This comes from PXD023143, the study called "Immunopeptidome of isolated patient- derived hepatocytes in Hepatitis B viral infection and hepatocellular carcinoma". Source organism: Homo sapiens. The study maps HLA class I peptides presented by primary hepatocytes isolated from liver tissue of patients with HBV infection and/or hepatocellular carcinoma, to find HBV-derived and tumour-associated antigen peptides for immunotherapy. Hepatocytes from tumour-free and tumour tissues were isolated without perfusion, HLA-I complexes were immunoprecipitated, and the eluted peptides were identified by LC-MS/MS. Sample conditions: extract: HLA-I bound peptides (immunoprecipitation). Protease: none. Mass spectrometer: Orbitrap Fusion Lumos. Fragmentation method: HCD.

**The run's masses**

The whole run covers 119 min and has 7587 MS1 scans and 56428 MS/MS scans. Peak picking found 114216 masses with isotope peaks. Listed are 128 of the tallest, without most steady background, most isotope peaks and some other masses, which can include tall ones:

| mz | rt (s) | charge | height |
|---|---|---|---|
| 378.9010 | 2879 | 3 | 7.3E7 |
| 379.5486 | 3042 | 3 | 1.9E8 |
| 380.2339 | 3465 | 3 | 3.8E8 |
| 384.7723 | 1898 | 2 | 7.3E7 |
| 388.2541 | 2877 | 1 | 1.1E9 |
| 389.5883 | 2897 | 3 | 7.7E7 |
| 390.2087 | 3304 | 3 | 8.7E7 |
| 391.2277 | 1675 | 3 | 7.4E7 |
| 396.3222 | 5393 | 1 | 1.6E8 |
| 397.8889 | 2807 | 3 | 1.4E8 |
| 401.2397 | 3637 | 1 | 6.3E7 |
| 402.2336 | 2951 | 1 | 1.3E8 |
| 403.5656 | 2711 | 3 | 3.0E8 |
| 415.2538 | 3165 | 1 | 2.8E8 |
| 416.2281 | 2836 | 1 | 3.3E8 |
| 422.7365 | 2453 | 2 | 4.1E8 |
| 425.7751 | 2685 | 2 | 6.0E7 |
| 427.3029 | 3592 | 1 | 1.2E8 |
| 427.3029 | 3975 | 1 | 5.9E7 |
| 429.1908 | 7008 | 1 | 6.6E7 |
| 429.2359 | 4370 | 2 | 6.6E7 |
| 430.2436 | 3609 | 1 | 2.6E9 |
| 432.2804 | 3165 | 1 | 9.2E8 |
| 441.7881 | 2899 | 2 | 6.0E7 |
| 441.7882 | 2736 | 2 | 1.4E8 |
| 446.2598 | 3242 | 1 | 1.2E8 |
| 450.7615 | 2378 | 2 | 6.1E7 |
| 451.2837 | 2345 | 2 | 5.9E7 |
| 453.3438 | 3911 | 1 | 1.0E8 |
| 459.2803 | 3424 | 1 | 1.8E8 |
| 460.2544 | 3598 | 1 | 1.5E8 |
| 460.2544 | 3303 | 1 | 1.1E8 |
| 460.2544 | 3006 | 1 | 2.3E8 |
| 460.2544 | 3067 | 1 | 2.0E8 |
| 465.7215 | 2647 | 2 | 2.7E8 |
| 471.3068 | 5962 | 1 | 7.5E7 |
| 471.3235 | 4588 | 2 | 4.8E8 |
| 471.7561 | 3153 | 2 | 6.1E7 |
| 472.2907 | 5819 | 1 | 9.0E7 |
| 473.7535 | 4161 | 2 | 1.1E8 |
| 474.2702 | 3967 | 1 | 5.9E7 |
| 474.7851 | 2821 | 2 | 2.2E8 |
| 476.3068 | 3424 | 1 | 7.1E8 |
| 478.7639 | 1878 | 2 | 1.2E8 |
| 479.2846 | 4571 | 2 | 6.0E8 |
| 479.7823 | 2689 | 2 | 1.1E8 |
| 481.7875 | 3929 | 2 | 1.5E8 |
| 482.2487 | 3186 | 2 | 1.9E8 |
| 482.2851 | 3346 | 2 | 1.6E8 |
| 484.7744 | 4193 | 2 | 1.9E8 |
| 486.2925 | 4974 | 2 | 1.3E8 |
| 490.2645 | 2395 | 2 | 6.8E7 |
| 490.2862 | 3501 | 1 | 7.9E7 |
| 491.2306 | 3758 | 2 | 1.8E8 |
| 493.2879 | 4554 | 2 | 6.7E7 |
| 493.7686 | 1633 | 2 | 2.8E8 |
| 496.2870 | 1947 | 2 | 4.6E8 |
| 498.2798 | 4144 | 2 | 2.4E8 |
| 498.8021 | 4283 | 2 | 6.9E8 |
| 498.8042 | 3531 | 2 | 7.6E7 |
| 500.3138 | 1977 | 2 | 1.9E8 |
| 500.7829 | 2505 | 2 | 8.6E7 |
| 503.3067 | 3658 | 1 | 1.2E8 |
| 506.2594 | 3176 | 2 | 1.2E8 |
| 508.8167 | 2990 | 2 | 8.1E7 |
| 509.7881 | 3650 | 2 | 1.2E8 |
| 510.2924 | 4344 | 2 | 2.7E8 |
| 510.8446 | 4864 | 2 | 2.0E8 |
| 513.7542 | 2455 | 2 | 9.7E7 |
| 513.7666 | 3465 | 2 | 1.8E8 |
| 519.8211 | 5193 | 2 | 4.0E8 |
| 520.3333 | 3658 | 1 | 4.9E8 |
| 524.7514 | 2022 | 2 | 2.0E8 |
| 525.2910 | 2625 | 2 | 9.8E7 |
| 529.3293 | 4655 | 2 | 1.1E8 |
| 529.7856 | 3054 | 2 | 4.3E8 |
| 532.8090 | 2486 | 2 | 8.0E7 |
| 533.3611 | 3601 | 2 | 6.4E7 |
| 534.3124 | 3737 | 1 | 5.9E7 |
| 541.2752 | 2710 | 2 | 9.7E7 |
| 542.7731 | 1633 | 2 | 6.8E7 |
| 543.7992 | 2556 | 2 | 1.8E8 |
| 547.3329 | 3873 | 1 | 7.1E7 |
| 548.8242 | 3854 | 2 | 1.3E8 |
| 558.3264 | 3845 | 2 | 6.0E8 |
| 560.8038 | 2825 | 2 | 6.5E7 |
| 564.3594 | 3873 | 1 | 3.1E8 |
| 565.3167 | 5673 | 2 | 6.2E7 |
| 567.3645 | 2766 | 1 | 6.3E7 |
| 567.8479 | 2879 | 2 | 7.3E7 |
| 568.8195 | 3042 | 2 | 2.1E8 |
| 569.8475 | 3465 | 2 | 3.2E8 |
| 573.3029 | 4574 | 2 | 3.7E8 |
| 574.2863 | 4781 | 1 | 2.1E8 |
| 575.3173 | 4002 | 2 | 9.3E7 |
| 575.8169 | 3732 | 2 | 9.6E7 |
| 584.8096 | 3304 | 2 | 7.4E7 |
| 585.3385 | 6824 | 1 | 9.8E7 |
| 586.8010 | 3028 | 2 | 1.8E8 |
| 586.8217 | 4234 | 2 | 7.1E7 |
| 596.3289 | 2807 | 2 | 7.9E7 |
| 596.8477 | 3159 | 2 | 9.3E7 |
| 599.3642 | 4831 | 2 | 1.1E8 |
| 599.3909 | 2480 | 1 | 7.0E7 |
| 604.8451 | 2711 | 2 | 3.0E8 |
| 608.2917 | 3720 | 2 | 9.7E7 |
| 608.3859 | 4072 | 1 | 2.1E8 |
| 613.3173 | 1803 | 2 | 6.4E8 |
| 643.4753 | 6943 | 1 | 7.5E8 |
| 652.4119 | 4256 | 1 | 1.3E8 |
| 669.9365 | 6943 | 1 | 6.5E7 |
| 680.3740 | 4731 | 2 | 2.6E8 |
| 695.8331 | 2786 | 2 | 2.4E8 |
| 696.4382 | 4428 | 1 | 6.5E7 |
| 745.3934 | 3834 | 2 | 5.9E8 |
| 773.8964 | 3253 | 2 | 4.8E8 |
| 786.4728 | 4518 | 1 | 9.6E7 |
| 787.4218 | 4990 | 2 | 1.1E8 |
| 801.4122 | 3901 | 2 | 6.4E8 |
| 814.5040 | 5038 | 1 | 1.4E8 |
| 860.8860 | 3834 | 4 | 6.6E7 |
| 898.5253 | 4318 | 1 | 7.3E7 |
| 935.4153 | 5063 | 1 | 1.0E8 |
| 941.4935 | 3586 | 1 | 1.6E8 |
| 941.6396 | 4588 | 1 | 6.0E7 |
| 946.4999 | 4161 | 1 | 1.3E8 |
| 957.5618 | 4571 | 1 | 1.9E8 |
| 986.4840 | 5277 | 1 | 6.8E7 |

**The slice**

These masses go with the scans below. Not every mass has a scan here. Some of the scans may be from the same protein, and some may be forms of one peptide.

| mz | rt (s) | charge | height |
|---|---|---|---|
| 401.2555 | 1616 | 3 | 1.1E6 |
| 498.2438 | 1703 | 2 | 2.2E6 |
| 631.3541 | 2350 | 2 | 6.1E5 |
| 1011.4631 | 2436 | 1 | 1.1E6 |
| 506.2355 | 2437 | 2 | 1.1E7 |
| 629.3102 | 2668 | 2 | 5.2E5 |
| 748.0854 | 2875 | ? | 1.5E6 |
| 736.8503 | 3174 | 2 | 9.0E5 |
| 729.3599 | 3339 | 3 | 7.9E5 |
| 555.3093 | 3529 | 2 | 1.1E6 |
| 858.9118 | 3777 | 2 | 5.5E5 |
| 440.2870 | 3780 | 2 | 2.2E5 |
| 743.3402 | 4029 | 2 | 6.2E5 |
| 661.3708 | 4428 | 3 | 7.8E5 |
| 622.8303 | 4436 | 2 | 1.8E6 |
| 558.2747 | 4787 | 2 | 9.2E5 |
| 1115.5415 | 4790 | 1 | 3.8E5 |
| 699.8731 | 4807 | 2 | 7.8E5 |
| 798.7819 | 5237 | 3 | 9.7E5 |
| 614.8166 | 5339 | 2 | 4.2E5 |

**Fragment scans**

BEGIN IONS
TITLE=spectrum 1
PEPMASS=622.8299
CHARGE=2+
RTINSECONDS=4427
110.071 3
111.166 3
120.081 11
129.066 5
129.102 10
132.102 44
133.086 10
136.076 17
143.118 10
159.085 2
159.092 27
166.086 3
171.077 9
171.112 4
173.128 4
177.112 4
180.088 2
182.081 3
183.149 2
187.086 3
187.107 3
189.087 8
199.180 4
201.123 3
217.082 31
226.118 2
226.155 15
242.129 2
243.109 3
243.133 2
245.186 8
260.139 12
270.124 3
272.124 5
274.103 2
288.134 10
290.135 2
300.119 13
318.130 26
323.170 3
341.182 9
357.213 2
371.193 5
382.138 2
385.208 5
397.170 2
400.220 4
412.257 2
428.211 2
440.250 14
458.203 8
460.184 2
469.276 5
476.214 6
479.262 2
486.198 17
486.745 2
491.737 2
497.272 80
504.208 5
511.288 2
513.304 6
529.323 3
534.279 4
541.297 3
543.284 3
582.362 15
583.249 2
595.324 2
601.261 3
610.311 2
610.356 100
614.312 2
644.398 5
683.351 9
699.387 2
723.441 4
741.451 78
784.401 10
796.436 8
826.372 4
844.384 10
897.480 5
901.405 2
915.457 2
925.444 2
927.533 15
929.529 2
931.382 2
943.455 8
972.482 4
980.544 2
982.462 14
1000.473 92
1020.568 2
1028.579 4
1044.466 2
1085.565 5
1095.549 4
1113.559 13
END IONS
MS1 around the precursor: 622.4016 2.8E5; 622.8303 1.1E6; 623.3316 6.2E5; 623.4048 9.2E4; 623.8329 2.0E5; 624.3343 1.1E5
Proposed peptide: TDTWPKDVGIL [confident]
Ions assigned:
y1 +L	132.102
y2 +I	245.186
y6	644.398
y7 +P	741.451
y8 +W	927.533
y9 +T	1028.579
b2 +TD	217.082
b3 +T	318.130
b4 +W	504.208
b5 +P	601.261
b7 +KD	844.384
b8 +V	943.455
b9 +G	1000.473
b10 +I	1113.559
y7-H2O	723.441
b3-H2O	300.119
b4-H2O	486.198
b5-H2O	583.249
b7-H2O	826.372
b8-H2O	925.444
b9-H2O	982.462
b9-H2O²⁺	491.737
b10-H2O	1095.549
a2	189.087
a3	290.135
a4	476.214
a8	915.457
a9	972.482
a10	1085.565
prec-NH3²⁺	614.312
internal-GI-CO	143.118
internal-GI	171.112
internal-PK	226.155
internal-TW-CO	260.139
internal-TW-H2O	270.124
internal-DVG	272.124
internal-TW	288.134
internal-PKD	341.182
internal-DVGI	385.208
internal-KDVG	400.220
internal-PKDV	440.250
internal-PKDVG	497.272
internal-PKDVGI	610.356
imm(W)	159.092

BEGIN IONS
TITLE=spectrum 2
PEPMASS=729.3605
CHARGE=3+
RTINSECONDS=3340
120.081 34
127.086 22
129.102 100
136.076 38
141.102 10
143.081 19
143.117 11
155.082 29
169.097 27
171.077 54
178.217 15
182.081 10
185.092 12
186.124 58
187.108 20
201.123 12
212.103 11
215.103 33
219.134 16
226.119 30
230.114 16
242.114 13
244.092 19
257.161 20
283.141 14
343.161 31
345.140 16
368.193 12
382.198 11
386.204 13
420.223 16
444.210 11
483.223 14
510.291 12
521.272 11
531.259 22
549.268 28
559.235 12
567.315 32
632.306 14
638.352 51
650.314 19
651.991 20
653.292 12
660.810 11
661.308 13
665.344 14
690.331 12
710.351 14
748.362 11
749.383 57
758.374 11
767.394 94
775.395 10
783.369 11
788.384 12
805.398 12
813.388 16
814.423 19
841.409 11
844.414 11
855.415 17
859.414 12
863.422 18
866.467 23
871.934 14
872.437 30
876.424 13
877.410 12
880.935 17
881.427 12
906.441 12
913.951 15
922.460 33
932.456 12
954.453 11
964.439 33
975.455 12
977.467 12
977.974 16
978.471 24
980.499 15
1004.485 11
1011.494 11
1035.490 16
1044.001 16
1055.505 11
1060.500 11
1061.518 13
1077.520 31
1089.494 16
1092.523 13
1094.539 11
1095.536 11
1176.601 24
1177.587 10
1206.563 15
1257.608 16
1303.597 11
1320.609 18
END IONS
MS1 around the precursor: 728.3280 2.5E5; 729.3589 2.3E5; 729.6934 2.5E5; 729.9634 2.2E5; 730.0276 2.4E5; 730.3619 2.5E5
Proposed peptide: VDQTDLEKYNNVEAGKYTV [confident]
Ions assigned:
y2 +TV	219.134
y3 +Y	382.198
y4 +K	510.291
y5 +G	567.315
y6 +A	638.352
y7 +E	767.394
y8 +V	866.467
y9 +N	980.499
y10 +N	1094.539
y11 +Y	1257.608
y14²⁺ +LEK	814.423
y15²⁺ +D	871.934
y16²⁺ +T	922.460
y18²⁺ +DQ	1044.001
b2 +VD	215.103
b3 +Q	343.161
b4 +T	444.210
b5 +D	559.235
b9	1092.523
b10 +N	1206.563
b11 +N	1320.609
b11²⁺	660.810
b12²⁺ +V	710.351
y2-H2O	201.123
y7-H2O	749.383
y10-NH3	1077.520
y15-NH3²⁺	863.422
y16-NH3²⁺	913.951
y17-NH3²⁺	977.974
y18-NH3²⁺	1035.490
b11-NH3	1303.597
b17-H2O²⁺	975.455
a2	187.108
internal-AGK	257.161
internal-DQT	345.140
internal-EAGK	386.204
internal-AGKY	420.223
imm(Y)	136.076
b11²⁺ M+1	661.308
y17-NH3²⁺ M+1	978.471
y10 M+1	1095.536

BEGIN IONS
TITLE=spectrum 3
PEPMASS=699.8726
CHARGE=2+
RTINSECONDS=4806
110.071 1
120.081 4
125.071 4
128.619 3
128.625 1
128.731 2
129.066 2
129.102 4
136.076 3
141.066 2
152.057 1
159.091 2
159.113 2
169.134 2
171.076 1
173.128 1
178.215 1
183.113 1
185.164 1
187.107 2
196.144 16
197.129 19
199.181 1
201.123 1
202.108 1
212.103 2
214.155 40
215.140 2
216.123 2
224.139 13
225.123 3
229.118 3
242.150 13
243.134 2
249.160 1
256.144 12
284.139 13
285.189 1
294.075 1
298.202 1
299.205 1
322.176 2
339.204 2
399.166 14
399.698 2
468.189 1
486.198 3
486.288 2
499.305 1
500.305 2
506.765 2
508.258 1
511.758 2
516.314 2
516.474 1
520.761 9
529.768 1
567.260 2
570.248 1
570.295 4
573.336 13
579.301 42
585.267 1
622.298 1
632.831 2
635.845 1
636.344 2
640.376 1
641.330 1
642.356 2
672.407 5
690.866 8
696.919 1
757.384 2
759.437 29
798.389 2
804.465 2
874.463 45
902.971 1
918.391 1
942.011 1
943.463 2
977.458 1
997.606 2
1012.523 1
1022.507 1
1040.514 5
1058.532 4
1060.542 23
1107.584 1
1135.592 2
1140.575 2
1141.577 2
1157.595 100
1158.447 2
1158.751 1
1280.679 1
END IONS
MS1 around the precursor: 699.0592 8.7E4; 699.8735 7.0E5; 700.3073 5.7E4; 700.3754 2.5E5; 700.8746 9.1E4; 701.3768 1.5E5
Proposed peptide: QLPWDSVGRLEV [confident]
Ions assigned:
y4	516.314
y5 +G	573.336
y6 +V	672.407
y7 +S	759.437
y8 +D	874.463
y9 +W	1060.542
y10 +P	1157.595
y10²⁺	579.301
y11²⁺ +L	635.845
b2 +QL	242.150
b3 +P	339.204
b11²⁺	641.330
y2-H2O	229.118
y10-NH3	1140.575
y10-H2O²⁺	570.295
b2-H2O	224.139
b2-NH3	225.123
b3-NH3	322.176
b4-NH3	508.258
b5-H2O	622.298
b9-NH3	1022.507
b9-NH3²⁺	511.758
b10-NH3	1135.592
a2	214.155
prec-H2O²⁺	690.866
internal-SV-CO	159.113
internal-SV	187.107
internal-LE-CO	215.140
internal-LE	243.134
internal-PW-CO	256.144
internal-PW	284.139
internal-PWD	399.166
internal-PWDS	486.198
internal-PWDSV	585.267
imm(W)	159.091
y10-NH3 M+1	1141.577

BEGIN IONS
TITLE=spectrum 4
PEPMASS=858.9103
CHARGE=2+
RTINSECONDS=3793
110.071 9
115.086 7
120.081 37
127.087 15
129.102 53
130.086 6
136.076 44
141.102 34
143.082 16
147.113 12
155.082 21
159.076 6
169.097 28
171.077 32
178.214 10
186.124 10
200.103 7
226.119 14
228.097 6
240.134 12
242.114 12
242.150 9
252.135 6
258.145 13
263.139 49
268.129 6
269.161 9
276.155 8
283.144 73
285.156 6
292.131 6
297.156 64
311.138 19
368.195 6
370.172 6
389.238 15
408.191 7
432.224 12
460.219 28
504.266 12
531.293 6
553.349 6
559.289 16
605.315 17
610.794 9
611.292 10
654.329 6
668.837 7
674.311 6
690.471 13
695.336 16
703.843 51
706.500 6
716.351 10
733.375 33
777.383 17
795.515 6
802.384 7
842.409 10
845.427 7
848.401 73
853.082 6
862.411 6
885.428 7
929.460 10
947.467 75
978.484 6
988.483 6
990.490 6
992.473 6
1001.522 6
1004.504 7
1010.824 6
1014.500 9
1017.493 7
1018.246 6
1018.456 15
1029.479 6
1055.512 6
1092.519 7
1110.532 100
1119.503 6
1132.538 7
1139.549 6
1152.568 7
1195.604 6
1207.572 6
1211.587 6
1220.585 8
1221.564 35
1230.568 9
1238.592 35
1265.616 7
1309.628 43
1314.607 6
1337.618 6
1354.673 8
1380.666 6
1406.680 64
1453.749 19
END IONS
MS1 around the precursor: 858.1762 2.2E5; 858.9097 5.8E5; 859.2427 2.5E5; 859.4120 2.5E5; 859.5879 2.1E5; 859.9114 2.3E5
Proposed peptide: YFPAQYVDQTDLEK [confident]
Ions assigned:
y1 +K	147.113
y2 +E	276.155
y3 +L	389.238
y4 +D	504.266
y5 +T	605.315
y6 +Q	733.375
y7 +D	848.401
y8 +V	947.467
y9 +Y	1110.532
y10 +Q	1238.592
y11 +A	1309.628
y12 +P	1406.680
y12²⁺	703.843
y13²⁺ +F	777.383
b2 +YF	311.138
b3 +P	408.191
y1-H2O	129.102
y1-NH3	130.086
y2-H2O	258.145
y6-NH3	716.351
y8-H2O	929.460
y9-H2O	1092.519
y10-H2O	1220.585
y10-NH3	1221.564
y10-H2O²⁺	610.794
y12-NH3²⁺	695.336
a2	283.144
internal-PA-CO	141.102
internal-PA	169.097
internal-AQ	200.103
internal-YV	263.139
internal-QY	292.131
internal-PAQ	297.156
internal-PAQY	460.219
internal-PAQYV	559.289
internal-PAQYVD	674.311
imm(F)	120.081
imm(Y)	136.076
y10-H2O²⁺ M+1	611.292

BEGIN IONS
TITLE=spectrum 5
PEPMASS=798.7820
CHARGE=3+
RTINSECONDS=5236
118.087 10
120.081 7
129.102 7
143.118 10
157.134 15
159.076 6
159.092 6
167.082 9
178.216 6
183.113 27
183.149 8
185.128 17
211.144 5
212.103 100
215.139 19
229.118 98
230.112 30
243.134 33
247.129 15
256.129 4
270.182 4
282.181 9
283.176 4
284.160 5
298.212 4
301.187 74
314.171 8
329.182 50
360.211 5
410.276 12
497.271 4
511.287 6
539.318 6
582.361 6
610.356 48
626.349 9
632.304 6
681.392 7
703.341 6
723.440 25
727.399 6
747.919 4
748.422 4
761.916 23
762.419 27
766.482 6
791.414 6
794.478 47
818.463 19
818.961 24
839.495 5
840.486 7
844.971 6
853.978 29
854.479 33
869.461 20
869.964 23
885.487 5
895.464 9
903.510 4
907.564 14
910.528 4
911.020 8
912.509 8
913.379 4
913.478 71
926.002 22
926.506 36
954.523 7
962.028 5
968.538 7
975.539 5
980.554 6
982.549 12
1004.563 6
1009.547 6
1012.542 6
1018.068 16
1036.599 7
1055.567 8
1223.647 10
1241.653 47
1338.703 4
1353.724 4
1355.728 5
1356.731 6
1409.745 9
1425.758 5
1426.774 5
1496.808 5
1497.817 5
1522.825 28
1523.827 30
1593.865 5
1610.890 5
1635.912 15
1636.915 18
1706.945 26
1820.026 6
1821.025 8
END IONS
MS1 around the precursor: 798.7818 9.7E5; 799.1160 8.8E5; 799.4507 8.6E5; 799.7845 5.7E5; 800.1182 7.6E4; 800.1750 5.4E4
Proposed peptide: ASAVPLAKTDTWPKDVGILALEV [confident]
Ions assigned:
y1 +V	118.087
y2 +E	247.129
y3 +L	360.211
b2 +AS	159.076
b3 +A	230.112
b4 +V	329.182
b6 +PL	539.318
b7 +A	610.356
b9 +KT	839.495
b10 +D	954.523
b11 +T	1055.567
b12 +W	1241.653
b13 +P	1338.703
b15²⁺ +KD	791.414
b17²⁺ +VG	869.461
b18²⁺ +I	926.002
b19²⁺ +L	982.549
b20²⁺ +A	1018.068
y2-H2O	229.118
y9-H2O	910.528
b3-H2O	212.103
b12-H2O	1223.647
b20-NH3²⁺	1009.547
a4	301.187
a7	582.361
internal-VGI	270.182
internal-PLA	282.181
internal-ILA	298.212
internal-ALE	314.171
internal-PLAK	410.276
internal-PKDVG	497.271
internal-PLAKTD	626.349
imm(W)	159.092
b17²⁺ M+1	869.964
b18²⁺ M+1	926.506

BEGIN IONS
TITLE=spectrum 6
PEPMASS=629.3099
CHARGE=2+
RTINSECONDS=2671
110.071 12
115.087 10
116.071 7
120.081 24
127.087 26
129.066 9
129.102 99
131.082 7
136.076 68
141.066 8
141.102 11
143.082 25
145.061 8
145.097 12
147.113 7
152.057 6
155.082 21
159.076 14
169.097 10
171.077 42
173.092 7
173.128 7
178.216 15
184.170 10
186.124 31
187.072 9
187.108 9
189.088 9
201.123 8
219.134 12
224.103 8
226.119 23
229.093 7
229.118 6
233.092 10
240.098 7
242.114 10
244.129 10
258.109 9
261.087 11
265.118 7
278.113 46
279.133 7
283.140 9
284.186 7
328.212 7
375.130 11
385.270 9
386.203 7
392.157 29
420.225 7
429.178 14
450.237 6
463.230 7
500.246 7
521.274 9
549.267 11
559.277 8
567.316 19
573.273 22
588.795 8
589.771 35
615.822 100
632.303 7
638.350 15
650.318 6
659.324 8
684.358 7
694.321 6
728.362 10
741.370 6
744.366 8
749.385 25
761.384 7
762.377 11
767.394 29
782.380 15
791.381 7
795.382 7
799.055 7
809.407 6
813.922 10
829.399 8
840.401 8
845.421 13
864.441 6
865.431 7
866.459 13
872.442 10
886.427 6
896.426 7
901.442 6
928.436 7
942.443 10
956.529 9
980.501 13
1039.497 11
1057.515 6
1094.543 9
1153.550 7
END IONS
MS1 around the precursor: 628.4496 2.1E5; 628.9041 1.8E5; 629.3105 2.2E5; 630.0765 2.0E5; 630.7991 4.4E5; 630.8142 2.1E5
Relative to scan 2, the neutral mass is about 928.45 Da lighter. Shared peaks include scan 2's y2, y5, y6, y7, y8, y9 and y10. Moved by the same mass: scan 2's b10 to 278.113 (b2 here), b11 to 392.157 (b3 here).
Proposed peptide: YNNVEAGKYTV [confident]
Ions assigned:
y2 +TV	219.134
y5 +GKY	567.316
y6 +A	638.350
y7 +E	767.394
y8 +V	866.459
y9 +N	980.501
y10 +N	1094.543
b2 +YN	278.113
b3 +N	392.157
b9	1039.497
y2-H2O	201.123
y7-H2O	749.385
b2-NH3	261.087
b3-NH3	375.130
internal-EAG-H2O	240.098
internal-EAG	258.109
internal-EAGK	386.203
internal-AGKY	420.225
internal-GKYT	450.237
imm(Y)	136.076

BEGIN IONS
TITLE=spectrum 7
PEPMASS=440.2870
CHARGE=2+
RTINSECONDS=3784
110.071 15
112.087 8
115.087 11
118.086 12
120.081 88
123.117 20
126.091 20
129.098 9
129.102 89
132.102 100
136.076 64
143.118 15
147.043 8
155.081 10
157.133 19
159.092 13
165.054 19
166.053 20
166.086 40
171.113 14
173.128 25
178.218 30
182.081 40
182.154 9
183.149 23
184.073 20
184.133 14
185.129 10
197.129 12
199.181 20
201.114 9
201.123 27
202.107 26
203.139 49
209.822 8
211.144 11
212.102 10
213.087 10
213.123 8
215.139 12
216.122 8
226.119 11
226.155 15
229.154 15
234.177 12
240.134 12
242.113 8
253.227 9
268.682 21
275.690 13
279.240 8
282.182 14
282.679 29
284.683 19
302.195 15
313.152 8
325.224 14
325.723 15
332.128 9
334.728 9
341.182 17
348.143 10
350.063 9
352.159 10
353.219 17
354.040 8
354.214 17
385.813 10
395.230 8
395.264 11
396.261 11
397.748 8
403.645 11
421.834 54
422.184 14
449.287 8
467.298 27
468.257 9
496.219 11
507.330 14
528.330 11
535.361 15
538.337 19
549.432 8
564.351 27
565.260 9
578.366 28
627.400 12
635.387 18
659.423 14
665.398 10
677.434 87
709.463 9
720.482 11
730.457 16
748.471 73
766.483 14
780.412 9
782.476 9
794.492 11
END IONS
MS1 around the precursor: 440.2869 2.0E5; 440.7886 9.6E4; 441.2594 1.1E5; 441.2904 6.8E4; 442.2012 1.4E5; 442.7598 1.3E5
Proposed peptide: IGPKAPLAL [confident]
Ions assigned:
y1 +L	132.102
y2 +A	203.139
y7	709.463
y8 +G	766.483
b2 +IG	171.113
b4 +PK	396.261
b5 +A	467.298
b6 +P	564.351
b6²⁺	282.679
b7 +L	677.434
b8 +A	748.471
y2-H2O	185.129
y4-H2O	395.264
b5-H2O	449.287
b7-H2O	659.423
b8-H2O	730.457
a2	143.118
internal-APL	282.182
internal-APLA	353.219
internal-GPKA	354.214
internal-PKAPL	507.330
internal-PKAPLA	578.366

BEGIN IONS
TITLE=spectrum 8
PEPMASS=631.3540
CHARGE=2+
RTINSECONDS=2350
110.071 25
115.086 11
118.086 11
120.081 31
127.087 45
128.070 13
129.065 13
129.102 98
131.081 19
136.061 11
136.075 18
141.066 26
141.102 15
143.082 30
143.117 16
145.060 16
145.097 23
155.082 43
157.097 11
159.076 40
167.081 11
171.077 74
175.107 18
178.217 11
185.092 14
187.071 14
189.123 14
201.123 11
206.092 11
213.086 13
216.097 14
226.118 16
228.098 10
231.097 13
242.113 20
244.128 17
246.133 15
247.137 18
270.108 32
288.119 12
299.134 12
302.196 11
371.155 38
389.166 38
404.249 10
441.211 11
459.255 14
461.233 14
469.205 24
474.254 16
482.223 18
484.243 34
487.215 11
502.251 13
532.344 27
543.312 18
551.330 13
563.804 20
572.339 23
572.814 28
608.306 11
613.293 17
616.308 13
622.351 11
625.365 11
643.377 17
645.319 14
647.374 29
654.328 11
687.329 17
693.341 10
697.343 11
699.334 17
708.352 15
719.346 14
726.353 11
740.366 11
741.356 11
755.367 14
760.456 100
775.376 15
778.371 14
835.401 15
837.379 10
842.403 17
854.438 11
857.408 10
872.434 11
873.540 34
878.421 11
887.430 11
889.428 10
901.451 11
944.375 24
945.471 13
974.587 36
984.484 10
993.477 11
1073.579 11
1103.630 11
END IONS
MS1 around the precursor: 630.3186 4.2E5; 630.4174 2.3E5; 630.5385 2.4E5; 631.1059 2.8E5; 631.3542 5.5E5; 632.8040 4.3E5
Proposed peptide: GTETIIDKSKAV [confident]
Ions assigned:
y1 +V	118.086
y2 +A	189.123
y4 +SK	404.249
y5 +K	532.344
y6 +D	647.374
y7 +I	760.456
y8 +I	873.540
y9 +T	974.587
y10 +E	1103.630
b2 +GT	159.076
b3 +E	288.119
b4 +T	389.166
b5 +I	502.251
b10	1073.579
b11²⁺ +A	572.814
y10-H2O²⁺	543.312
b2-H2O	141.066
b3-H2O	270.108
b4-H2O	371.155
b5-H2O	484.243
b11-H2O²⁺	563.804
a2	131.081
a5	474.254
prec-H2O²⁺	622.351
internal-DKSK	459.255

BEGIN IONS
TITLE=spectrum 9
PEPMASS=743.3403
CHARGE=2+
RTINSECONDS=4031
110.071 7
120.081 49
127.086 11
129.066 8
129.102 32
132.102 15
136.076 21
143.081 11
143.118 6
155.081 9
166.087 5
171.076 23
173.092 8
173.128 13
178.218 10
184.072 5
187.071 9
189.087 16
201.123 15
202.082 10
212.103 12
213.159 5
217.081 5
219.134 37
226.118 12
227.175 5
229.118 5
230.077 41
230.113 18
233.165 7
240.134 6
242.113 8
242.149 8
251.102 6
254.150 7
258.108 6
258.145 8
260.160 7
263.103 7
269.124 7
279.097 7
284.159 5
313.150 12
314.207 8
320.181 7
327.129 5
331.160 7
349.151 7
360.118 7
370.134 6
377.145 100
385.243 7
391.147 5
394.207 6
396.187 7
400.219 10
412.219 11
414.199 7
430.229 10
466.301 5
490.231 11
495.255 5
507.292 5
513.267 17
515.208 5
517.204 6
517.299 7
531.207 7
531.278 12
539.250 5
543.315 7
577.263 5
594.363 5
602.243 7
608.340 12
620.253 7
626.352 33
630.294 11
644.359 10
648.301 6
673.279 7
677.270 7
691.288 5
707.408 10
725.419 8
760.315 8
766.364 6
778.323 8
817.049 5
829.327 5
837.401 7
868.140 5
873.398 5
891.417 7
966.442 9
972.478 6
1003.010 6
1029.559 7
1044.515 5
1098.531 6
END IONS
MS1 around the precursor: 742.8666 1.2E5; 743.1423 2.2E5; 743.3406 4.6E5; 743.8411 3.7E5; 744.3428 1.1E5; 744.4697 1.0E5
Proposed peptide: NDFLSASSDTQTSL [confident]
Ions assigned:
y1 +L	132.102
y2 +S	219.134
y3 +T	320.181
b2 +ND	230.077
b3 +F	377.145
b4 +L	490.231
b5 +S	577.263
b6 +A	648.301
y2-H2O	201.123
y4-H2O	430.229
y5-H2O	531.278
b3-NH3	360.118
b6-H2O	630.294
a2	202.082
a3	349.151
internal-TQT-H2O	313.150
internal-TQT	331.160
internal-SSDT	391.147
imm(F)	120.081

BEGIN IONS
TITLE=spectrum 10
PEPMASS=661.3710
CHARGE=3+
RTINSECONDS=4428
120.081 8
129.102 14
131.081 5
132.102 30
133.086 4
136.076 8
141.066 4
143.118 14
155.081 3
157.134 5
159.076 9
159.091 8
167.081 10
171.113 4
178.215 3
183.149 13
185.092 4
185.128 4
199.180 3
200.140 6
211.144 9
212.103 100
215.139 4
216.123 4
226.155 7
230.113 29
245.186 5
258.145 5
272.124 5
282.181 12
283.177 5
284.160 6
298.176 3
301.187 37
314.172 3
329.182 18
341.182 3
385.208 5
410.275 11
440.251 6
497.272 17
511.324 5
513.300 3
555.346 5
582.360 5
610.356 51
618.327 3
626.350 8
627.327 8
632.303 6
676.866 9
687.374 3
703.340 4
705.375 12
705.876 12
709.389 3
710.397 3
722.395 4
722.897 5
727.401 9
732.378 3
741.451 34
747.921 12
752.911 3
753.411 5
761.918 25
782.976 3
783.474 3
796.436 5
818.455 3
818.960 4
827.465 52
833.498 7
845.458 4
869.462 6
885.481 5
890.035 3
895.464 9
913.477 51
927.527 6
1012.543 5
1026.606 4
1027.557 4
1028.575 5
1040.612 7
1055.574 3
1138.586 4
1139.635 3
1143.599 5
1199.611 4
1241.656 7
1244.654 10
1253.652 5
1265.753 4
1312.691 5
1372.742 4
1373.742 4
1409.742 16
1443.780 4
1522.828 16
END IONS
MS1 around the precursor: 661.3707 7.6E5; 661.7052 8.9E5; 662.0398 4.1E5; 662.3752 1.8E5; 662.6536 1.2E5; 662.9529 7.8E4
Against scan 5, this peptide measures about 412.23 Da lighter. Recurring here: that scan's b2, b3, b4, b7, b11, b12 and b17²⁺.
Proposed peptide: ASAVPLAKTDTWPKDVGIL [confident]
Ions assigned:
y1 +L	132.102
y2 +I	245.186
y7	741.451
y8 +W	927.527
y9 +T	1028.575
y10 +D	1143.599
y11 +T	1244.654
y12 +K	1372.742
y13 +A	1443.780
y13²⁺	722.395
y15²⁺ +PL	827.465
b2 +AS	159.076
b3 +A	230.113
b4 +V	329.182
b7 +PLA	610.356
b11	1055.574
b12 +W	1241.656
b17²⁺	869.462
y15-H2O²⁺	818.455
b2-H2O	141.066
b3-H2O	212.103
a2	131.081
a4	301.187
a7	582.360
internal-AV-CO	143.118
internal-LA-CO	157.134
internal-AV	171.113
internal-PL-CO	183.149
internal-LA	185.128
internal-AK	200.140
internal-PL	211.144
internal-PK	226.155
internal-SAV	258.145
internal-DVG	272.124
internal-PLA	282.181
internal-PKD	341.182
internal-DVGI	385.208
internal-PLAK	410.275
internal-PKDV	440.251
internal-PKDVG	497.272
internal-PLAKT	511.324
internal-PLAKTD	626.350
imm(W)	159.091
y13²⁺ M+1	722.897
y15-H2O²⁺ M+1	818.960
y12 M+1	1373.742

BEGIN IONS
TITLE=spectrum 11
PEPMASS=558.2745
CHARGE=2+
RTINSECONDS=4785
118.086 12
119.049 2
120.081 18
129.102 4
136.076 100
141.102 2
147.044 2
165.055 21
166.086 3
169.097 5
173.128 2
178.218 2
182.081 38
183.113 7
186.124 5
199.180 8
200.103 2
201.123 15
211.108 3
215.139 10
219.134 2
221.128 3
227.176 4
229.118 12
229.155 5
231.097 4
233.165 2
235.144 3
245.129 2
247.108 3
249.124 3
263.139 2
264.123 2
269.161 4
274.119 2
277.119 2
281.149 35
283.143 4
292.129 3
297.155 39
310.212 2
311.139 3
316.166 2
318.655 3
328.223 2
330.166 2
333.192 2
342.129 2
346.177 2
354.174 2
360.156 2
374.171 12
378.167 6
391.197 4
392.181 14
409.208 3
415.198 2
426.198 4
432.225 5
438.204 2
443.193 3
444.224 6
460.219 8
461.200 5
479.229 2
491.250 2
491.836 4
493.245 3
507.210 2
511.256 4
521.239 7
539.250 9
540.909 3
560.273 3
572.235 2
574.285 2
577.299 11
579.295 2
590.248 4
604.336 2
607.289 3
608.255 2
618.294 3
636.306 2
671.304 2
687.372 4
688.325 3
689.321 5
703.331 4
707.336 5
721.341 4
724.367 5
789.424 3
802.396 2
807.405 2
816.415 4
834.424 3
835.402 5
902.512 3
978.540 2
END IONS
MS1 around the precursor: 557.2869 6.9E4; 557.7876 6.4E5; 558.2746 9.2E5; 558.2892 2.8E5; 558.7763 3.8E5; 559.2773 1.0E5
Proposed peptide: EVYFPAQYV [confident]
Ions assigned:
y1 +V	118.086
y2 +Y	281.149
y3 +Q	409.208
y5 +PA	577.299
y6 +F	724.367
b2 +EV	229.118
b3 +Y	392.181
b4 +F	539.250
b5 +P	636.306
b6 +A	707.336
b7 +Q	835.402
y2-H2O	263.139
y3-H2O	391.197
y5-NH3	560.273
b2-H2O	211.108
b3-H2O	374.171
b4-H2O	521.239
b5-H2O	618.294
a2	201.123
a4	511.256
a7	807.405
internal-PA-CO	141.102
internal-PA	169.097
internal-AQ	200.103
internal-FP	245.129
internal-YF-CO	283.143
internal-QY	292.129
internal-PAQ	297.155
internal-YF	311.139
internal-FPA	316.166
internal-FPAQ	444.224
internal-PAQY	460.219
internal-YFPA	479.229
imm(F)	120.081
imm(Y)	136.076

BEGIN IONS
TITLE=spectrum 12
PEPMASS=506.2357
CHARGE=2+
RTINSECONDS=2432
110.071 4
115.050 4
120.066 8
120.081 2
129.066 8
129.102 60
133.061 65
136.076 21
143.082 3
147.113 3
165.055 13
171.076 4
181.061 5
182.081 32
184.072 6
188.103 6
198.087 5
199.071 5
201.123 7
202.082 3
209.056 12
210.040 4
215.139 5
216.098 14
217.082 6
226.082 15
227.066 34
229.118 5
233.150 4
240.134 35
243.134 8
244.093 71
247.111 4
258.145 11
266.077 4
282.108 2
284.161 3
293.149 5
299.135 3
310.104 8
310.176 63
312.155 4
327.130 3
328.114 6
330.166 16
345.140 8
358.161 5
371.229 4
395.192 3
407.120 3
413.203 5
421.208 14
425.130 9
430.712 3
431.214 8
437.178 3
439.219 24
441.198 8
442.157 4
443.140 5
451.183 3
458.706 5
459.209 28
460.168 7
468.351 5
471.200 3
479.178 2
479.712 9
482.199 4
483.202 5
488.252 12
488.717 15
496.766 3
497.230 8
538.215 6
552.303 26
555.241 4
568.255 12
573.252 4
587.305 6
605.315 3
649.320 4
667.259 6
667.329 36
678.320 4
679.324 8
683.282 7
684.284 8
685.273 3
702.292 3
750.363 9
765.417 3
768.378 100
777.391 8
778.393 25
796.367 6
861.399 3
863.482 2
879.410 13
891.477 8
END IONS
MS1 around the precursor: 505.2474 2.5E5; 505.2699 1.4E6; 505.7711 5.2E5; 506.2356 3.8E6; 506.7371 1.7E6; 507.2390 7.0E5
Proposed peptide: DQTDLEKY [confident]
Ions assigned:
y1 +Y	182.081
y2 +K	310.176
y3 +E	439.219
y4 +L	552.303
y5 +D	667.329
y6 +T	768.378
b2 +DQ	244.093
b3 +T	345.140
b4 +D	460.168
b5 +L	573.252
b6 +E	702.292
y2-NH3	293.149
y3-H2O	421.208
y5-H2O	649.320
y6-H2O	750.363
y7-NH3	879.410
b2-H2O	226.082
b2-NH3	227.066
b3-H2O	327.130
b3-NH3	328.114
b4-H2O	442.157
b4-NH3	443.140
b5-H2O	555.241
b6-H2O	684.284
b6-NH3	685.273
a2	216.098
prec-H2O²⁺	497.230
internal-TD-H2O	199.071
internal-DL-CO	201.123
internal-LE-CO	215.139
internal-TD	217.082
internal-DL	229.118
internal-EK-H2O	240.134
internal-LE	243.134
internal-EK	258.145
internal-TDL-H2O	312.155
internal-TDL	330.166
internal-DLE	358.161
internal-LEK	371.229
internal-TDLE	459.209
imm(Y)	136.076

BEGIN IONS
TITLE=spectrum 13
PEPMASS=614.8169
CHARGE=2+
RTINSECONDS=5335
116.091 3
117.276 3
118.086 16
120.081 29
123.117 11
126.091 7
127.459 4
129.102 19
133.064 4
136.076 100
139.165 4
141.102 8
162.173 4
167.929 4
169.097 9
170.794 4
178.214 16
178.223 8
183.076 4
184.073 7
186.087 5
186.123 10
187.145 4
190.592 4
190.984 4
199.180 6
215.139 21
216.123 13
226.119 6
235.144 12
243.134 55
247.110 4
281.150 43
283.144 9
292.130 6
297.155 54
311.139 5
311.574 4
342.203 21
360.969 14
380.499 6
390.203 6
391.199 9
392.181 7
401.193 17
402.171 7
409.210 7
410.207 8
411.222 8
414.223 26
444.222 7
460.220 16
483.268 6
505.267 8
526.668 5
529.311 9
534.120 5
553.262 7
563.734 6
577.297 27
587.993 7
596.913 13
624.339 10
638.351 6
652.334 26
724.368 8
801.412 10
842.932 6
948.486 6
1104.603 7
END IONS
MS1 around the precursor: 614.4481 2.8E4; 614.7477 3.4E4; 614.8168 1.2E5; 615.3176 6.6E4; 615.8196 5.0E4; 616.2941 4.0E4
Against scan 11, the neutral mass is about 113.08 Da heavier. Shared peaks include that scan's y1, y2, y3, y5 and y6. Moved by the same mass: scan 11's b2 to 342.203 (b3 here), b3 to 505.267 (b4 here), b4 to 652.334 (b5 here), b7 to 948.486 (b8 here).
Proposed peptide: LEVYFPAQYV [confident]
Ions assigned:
y1 +V	118.086
y2 +Y	281.150
y3 +Q	409.210
y5 +PA	577.297
y6 +F	724.368
b2 +LE	243.134
b3 +V	342.203
b4 +Y	505.267
b5 +F	652.334
b8 +PAQ	948.486
y3-H2O	391.199
y3-NH3	392.181
a2	215.139
a5	624.339
internal-PA-CO	141.102
internal-PA	169.097
internal-YF-CO	283.144
internal-QY	292.130
internal-PAQ	297.155
internal-YF	311.139
internal-VYF	410.207
internal-FPAQ	444.222
internal-PAQY	460.220
imm(F)	120.081
imm(Y)	136.076

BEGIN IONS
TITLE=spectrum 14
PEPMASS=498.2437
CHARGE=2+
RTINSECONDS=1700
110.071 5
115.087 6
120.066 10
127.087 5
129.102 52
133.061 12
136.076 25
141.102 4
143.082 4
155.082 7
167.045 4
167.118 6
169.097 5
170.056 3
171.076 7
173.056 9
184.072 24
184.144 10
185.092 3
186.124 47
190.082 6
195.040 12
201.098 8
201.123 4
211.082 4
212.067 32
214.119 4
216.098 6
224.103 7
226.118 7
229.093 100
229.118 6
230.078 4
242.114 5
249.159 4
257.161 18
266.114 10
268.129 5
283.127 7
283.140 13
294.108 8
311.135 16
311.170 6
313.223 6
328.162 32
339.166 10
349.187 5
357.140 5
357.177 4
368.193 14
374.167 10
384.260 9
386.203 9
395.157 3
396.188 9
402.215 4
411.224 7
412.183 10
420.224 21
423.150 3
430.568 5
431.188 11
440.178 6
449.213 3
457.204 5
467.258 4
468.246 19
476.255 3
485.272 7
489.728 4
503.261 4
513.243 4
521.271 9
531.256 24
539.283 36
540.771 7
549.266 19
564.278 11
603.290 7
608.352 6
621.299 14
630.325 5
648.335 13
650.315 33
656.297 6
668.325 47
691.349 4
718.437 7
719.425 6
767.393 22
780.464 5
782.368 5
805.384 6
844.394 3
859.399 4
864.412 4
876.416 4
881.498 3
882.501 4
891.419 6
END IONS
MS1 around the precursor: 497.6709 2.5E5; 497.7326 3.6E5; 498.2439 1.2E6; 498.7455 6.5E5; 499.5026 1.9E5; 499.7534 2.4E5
Proposed peptide: NNVEAGKYT [confident]
Ions assigned:
y1 +T	120.066
y2 +Y	283.127
y3 +K	411.224
y4 +G	468.246
y5 +A	539.283
y6 +E	668.325
y7 +V	767.393
b2 +NN	229.093
b3 +V	328.162
b4 +E	457.204
b8	876.416
y5-H2O	521.271
y6-H2O	650.315
y8-NH3	864.412
b2-H2O	211.082
b2-NH3	212.067
b3-NH3	311.135
b4-NH3	440.178
b8-NH3	859.399
a2	201.098
prec-NH3²⁺	489.728
internal-AGK	257.161
internal-GKY	349.187
internal-VEAG	357.177
internal-EAGK	386.203
internal-AGKY	420.224
imm(Y)	136.076

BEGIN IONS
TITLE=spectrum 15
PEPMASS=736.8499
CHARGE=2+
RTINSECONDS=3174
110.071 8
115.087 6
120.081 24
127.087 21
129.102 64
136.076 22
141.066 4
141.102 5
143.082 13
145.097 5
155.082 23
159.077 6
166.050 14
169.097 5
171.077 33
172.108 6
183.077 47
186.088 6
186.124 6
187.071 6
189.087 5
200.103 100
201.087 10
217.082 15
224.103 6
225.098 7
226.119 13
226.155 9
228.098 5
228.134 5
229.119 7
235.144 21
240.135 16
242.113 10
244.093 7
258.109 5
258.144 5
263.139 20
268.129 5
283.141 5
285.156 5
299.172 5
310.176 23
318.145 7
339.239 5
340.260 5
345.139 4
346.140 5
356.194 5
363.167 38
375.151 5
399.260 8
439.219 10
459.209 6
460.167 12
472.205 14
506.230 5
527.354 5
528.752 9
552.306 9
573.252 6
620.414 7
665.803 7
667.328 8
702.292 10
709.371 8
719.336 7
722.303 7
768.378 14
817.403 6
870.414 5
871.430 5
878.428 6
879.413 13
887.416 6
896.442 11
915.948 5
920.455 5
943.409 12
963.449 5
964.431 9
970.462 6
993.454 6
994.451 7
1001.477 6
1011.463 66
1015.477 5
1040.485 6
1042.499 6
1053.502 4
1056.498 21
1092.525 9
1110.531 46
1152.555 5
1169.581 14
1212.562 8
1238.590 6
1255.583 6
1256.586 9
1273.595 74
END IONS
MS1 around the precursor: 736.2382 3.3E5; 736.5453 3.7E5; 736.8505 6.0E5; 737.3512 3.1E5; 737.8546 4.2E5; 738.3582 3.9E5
Relative to scan 12, the neutral mass is about 461.23 Da heavier. Shared peaks include scan 12's y2, y3, y4, y5 and y6.
Proposed peptide: AQYVDQTDLEKY [confident]
Ions assigned:
y2 +KY	310.176
y3 +E	439.219
y4 +L	552.306
y5 +D	667.328
y6 +T	768.378
y7 +Q	896.442
y8 +D	1011.463
y9 +V	1110.531
y10 +Y	1273.595
b2 +AQ	200.103
b3 +Y	363.167
y7-H2O	878.428
y7-NH3	879.413
y8-H2O	993.454
y9-H2O	1092.525
y10-H2O	1255.583
b2-NH3	183.077
b3-NH3	346.140
a2	172.108
internal-TD-CO	189.087
internal-TD	217.082
internal-DL	229.119
internal-YV-CO	235.144
internal-EK-H2O	240.135
internal-DQ	244.093
internal-EK	258.144
internal-YV	263.139
internal-DQT	345.139
internal-TDLE	459.209
internal-DQTD	460.167
imm(Y)	136.076
y8-H2O M+1	994.451
y10-H2O M+1	1256.586

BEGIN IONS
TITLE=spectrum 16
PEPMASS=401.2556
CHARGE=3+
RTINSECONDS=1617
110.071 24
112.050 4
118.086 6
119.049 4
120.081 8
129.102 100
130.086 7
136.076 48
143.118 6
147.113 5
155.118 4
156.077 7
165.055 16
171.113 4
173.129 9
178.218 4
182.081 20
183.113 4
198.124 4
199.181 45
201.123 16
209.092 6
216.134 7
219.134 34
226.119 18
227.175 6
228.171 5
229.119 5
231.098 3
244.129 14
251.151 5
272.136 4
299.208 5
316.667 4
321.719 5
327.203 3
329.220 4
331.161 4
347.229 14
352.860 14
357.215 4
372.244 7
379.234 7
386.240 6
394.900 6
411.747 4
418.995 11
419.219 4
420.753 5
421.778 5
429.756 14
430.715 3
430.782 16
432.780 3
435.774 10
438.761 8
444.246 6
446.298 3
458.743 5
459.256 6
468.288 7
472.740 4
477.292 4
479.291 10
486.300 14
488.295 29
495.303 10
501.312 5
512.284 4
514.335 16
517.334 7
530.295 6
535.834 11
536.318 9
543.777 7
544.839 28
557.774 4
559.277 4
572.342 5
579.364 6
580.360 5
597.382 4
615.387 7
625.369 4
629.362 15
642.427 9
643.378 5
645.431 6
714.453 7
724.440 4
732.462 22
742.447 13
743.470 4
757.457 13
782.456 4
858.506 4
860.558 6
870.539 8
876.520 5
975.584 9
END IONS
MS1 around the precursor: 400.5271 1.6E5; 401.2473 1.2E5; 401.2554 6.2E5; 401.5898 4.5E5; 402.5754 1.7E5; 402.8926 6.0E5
Proposed peptide: IIDKSKAVKTV [confident]
Ions assigned:
y1 +V	118.086
y2 +T	219.134
y3 +K	347.229
y4 +V	446.298
y5 +A	517.334
y6 +K	645.431
y7 +S	732.462
y8 +K	860.558
y8²⁺	430.782
y9 +D	975.584
y9²⁺	488.295
y10²⁺ +I	544.839
b2 +II	227.175
y2-H2O	201.123
y3-H2O	329.220
y7-H2O	714.453
y8-H2O²⁺	421.778
y9-H2O²⁺	479.291
y10-H2O²⁺	535.834
a2	199.181
internal-KAV	299.208
internal-DKS	331.161
internal-IDK	357.215
internal-SKAV	386.240
internal-IDKS	444.246
internal-DKSK	459.256

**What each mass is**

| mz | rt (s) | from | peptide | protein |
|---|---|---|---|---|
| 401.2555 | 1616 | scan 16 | IIDKSKAVKTV | HMGCS2 |
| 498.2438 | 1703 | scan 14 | NNVEAGKYT | HMGCS2 |
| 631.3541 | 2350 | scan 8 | GTETIIDKSKAV | HMGCS2 |
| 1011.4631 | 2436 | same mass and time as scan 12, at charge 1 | DQTDLEKY | HMGCS2 |
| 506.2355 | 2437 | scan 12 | DQTDLEKY | HMGCS2 |
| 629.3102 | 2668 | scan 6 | YNNVEAGKYTV | HMGCS2 |
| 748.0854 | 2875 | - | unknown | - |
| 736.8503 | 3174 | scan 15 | AQYVDQTDLEKY | HMGCS2 |
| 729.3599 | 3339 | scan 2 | VDQTDLEKYNNVEAGKYTV | HMGCS2 |
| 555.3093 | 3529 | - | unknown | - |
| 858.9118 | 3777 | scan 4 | YFPAQYVDQTDLEK | HMGCS2 |
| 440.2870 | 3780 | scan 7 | IGPKAPLAL | HMGCS2 |
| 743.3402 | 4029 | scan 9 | NDFLSASSDTQTSL | HMGCS2 |
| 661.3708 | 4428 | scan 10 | ASAVPLAKTDTWPKDVGIL | HMGCS2 |
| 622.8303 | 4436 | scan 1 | TDTWPKDVGIL | HMGCS2 |
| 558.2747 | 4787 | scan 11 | EVYFPAQYV | HMGCS2 |
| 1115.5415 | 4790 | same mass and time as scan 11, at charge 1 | EVYFPAQYV | HMGCS2 |
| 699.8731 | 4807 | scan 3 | QLPWDSVGRLEV | HMGCS2 |
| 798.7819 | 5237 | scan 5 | ASAVPLAKTDTWPKDVGILALEV | HMGCS2 |
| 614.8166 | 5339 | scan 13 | LEVYFPAQYV | HMGCS2 |

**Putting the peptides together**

- Scans 1, 2, 3, 4, 5, 6, 7, 8, 9, 10, 11, 12, 13, 14, 15 and 16: 16 peptides of Hydroxymethylglutaryl-CoA synthase, mitochondrial (HMGCS2, P54868). These scans cover residues 39-86, 118-144, 218-226 and 318-331 of its 508 residues.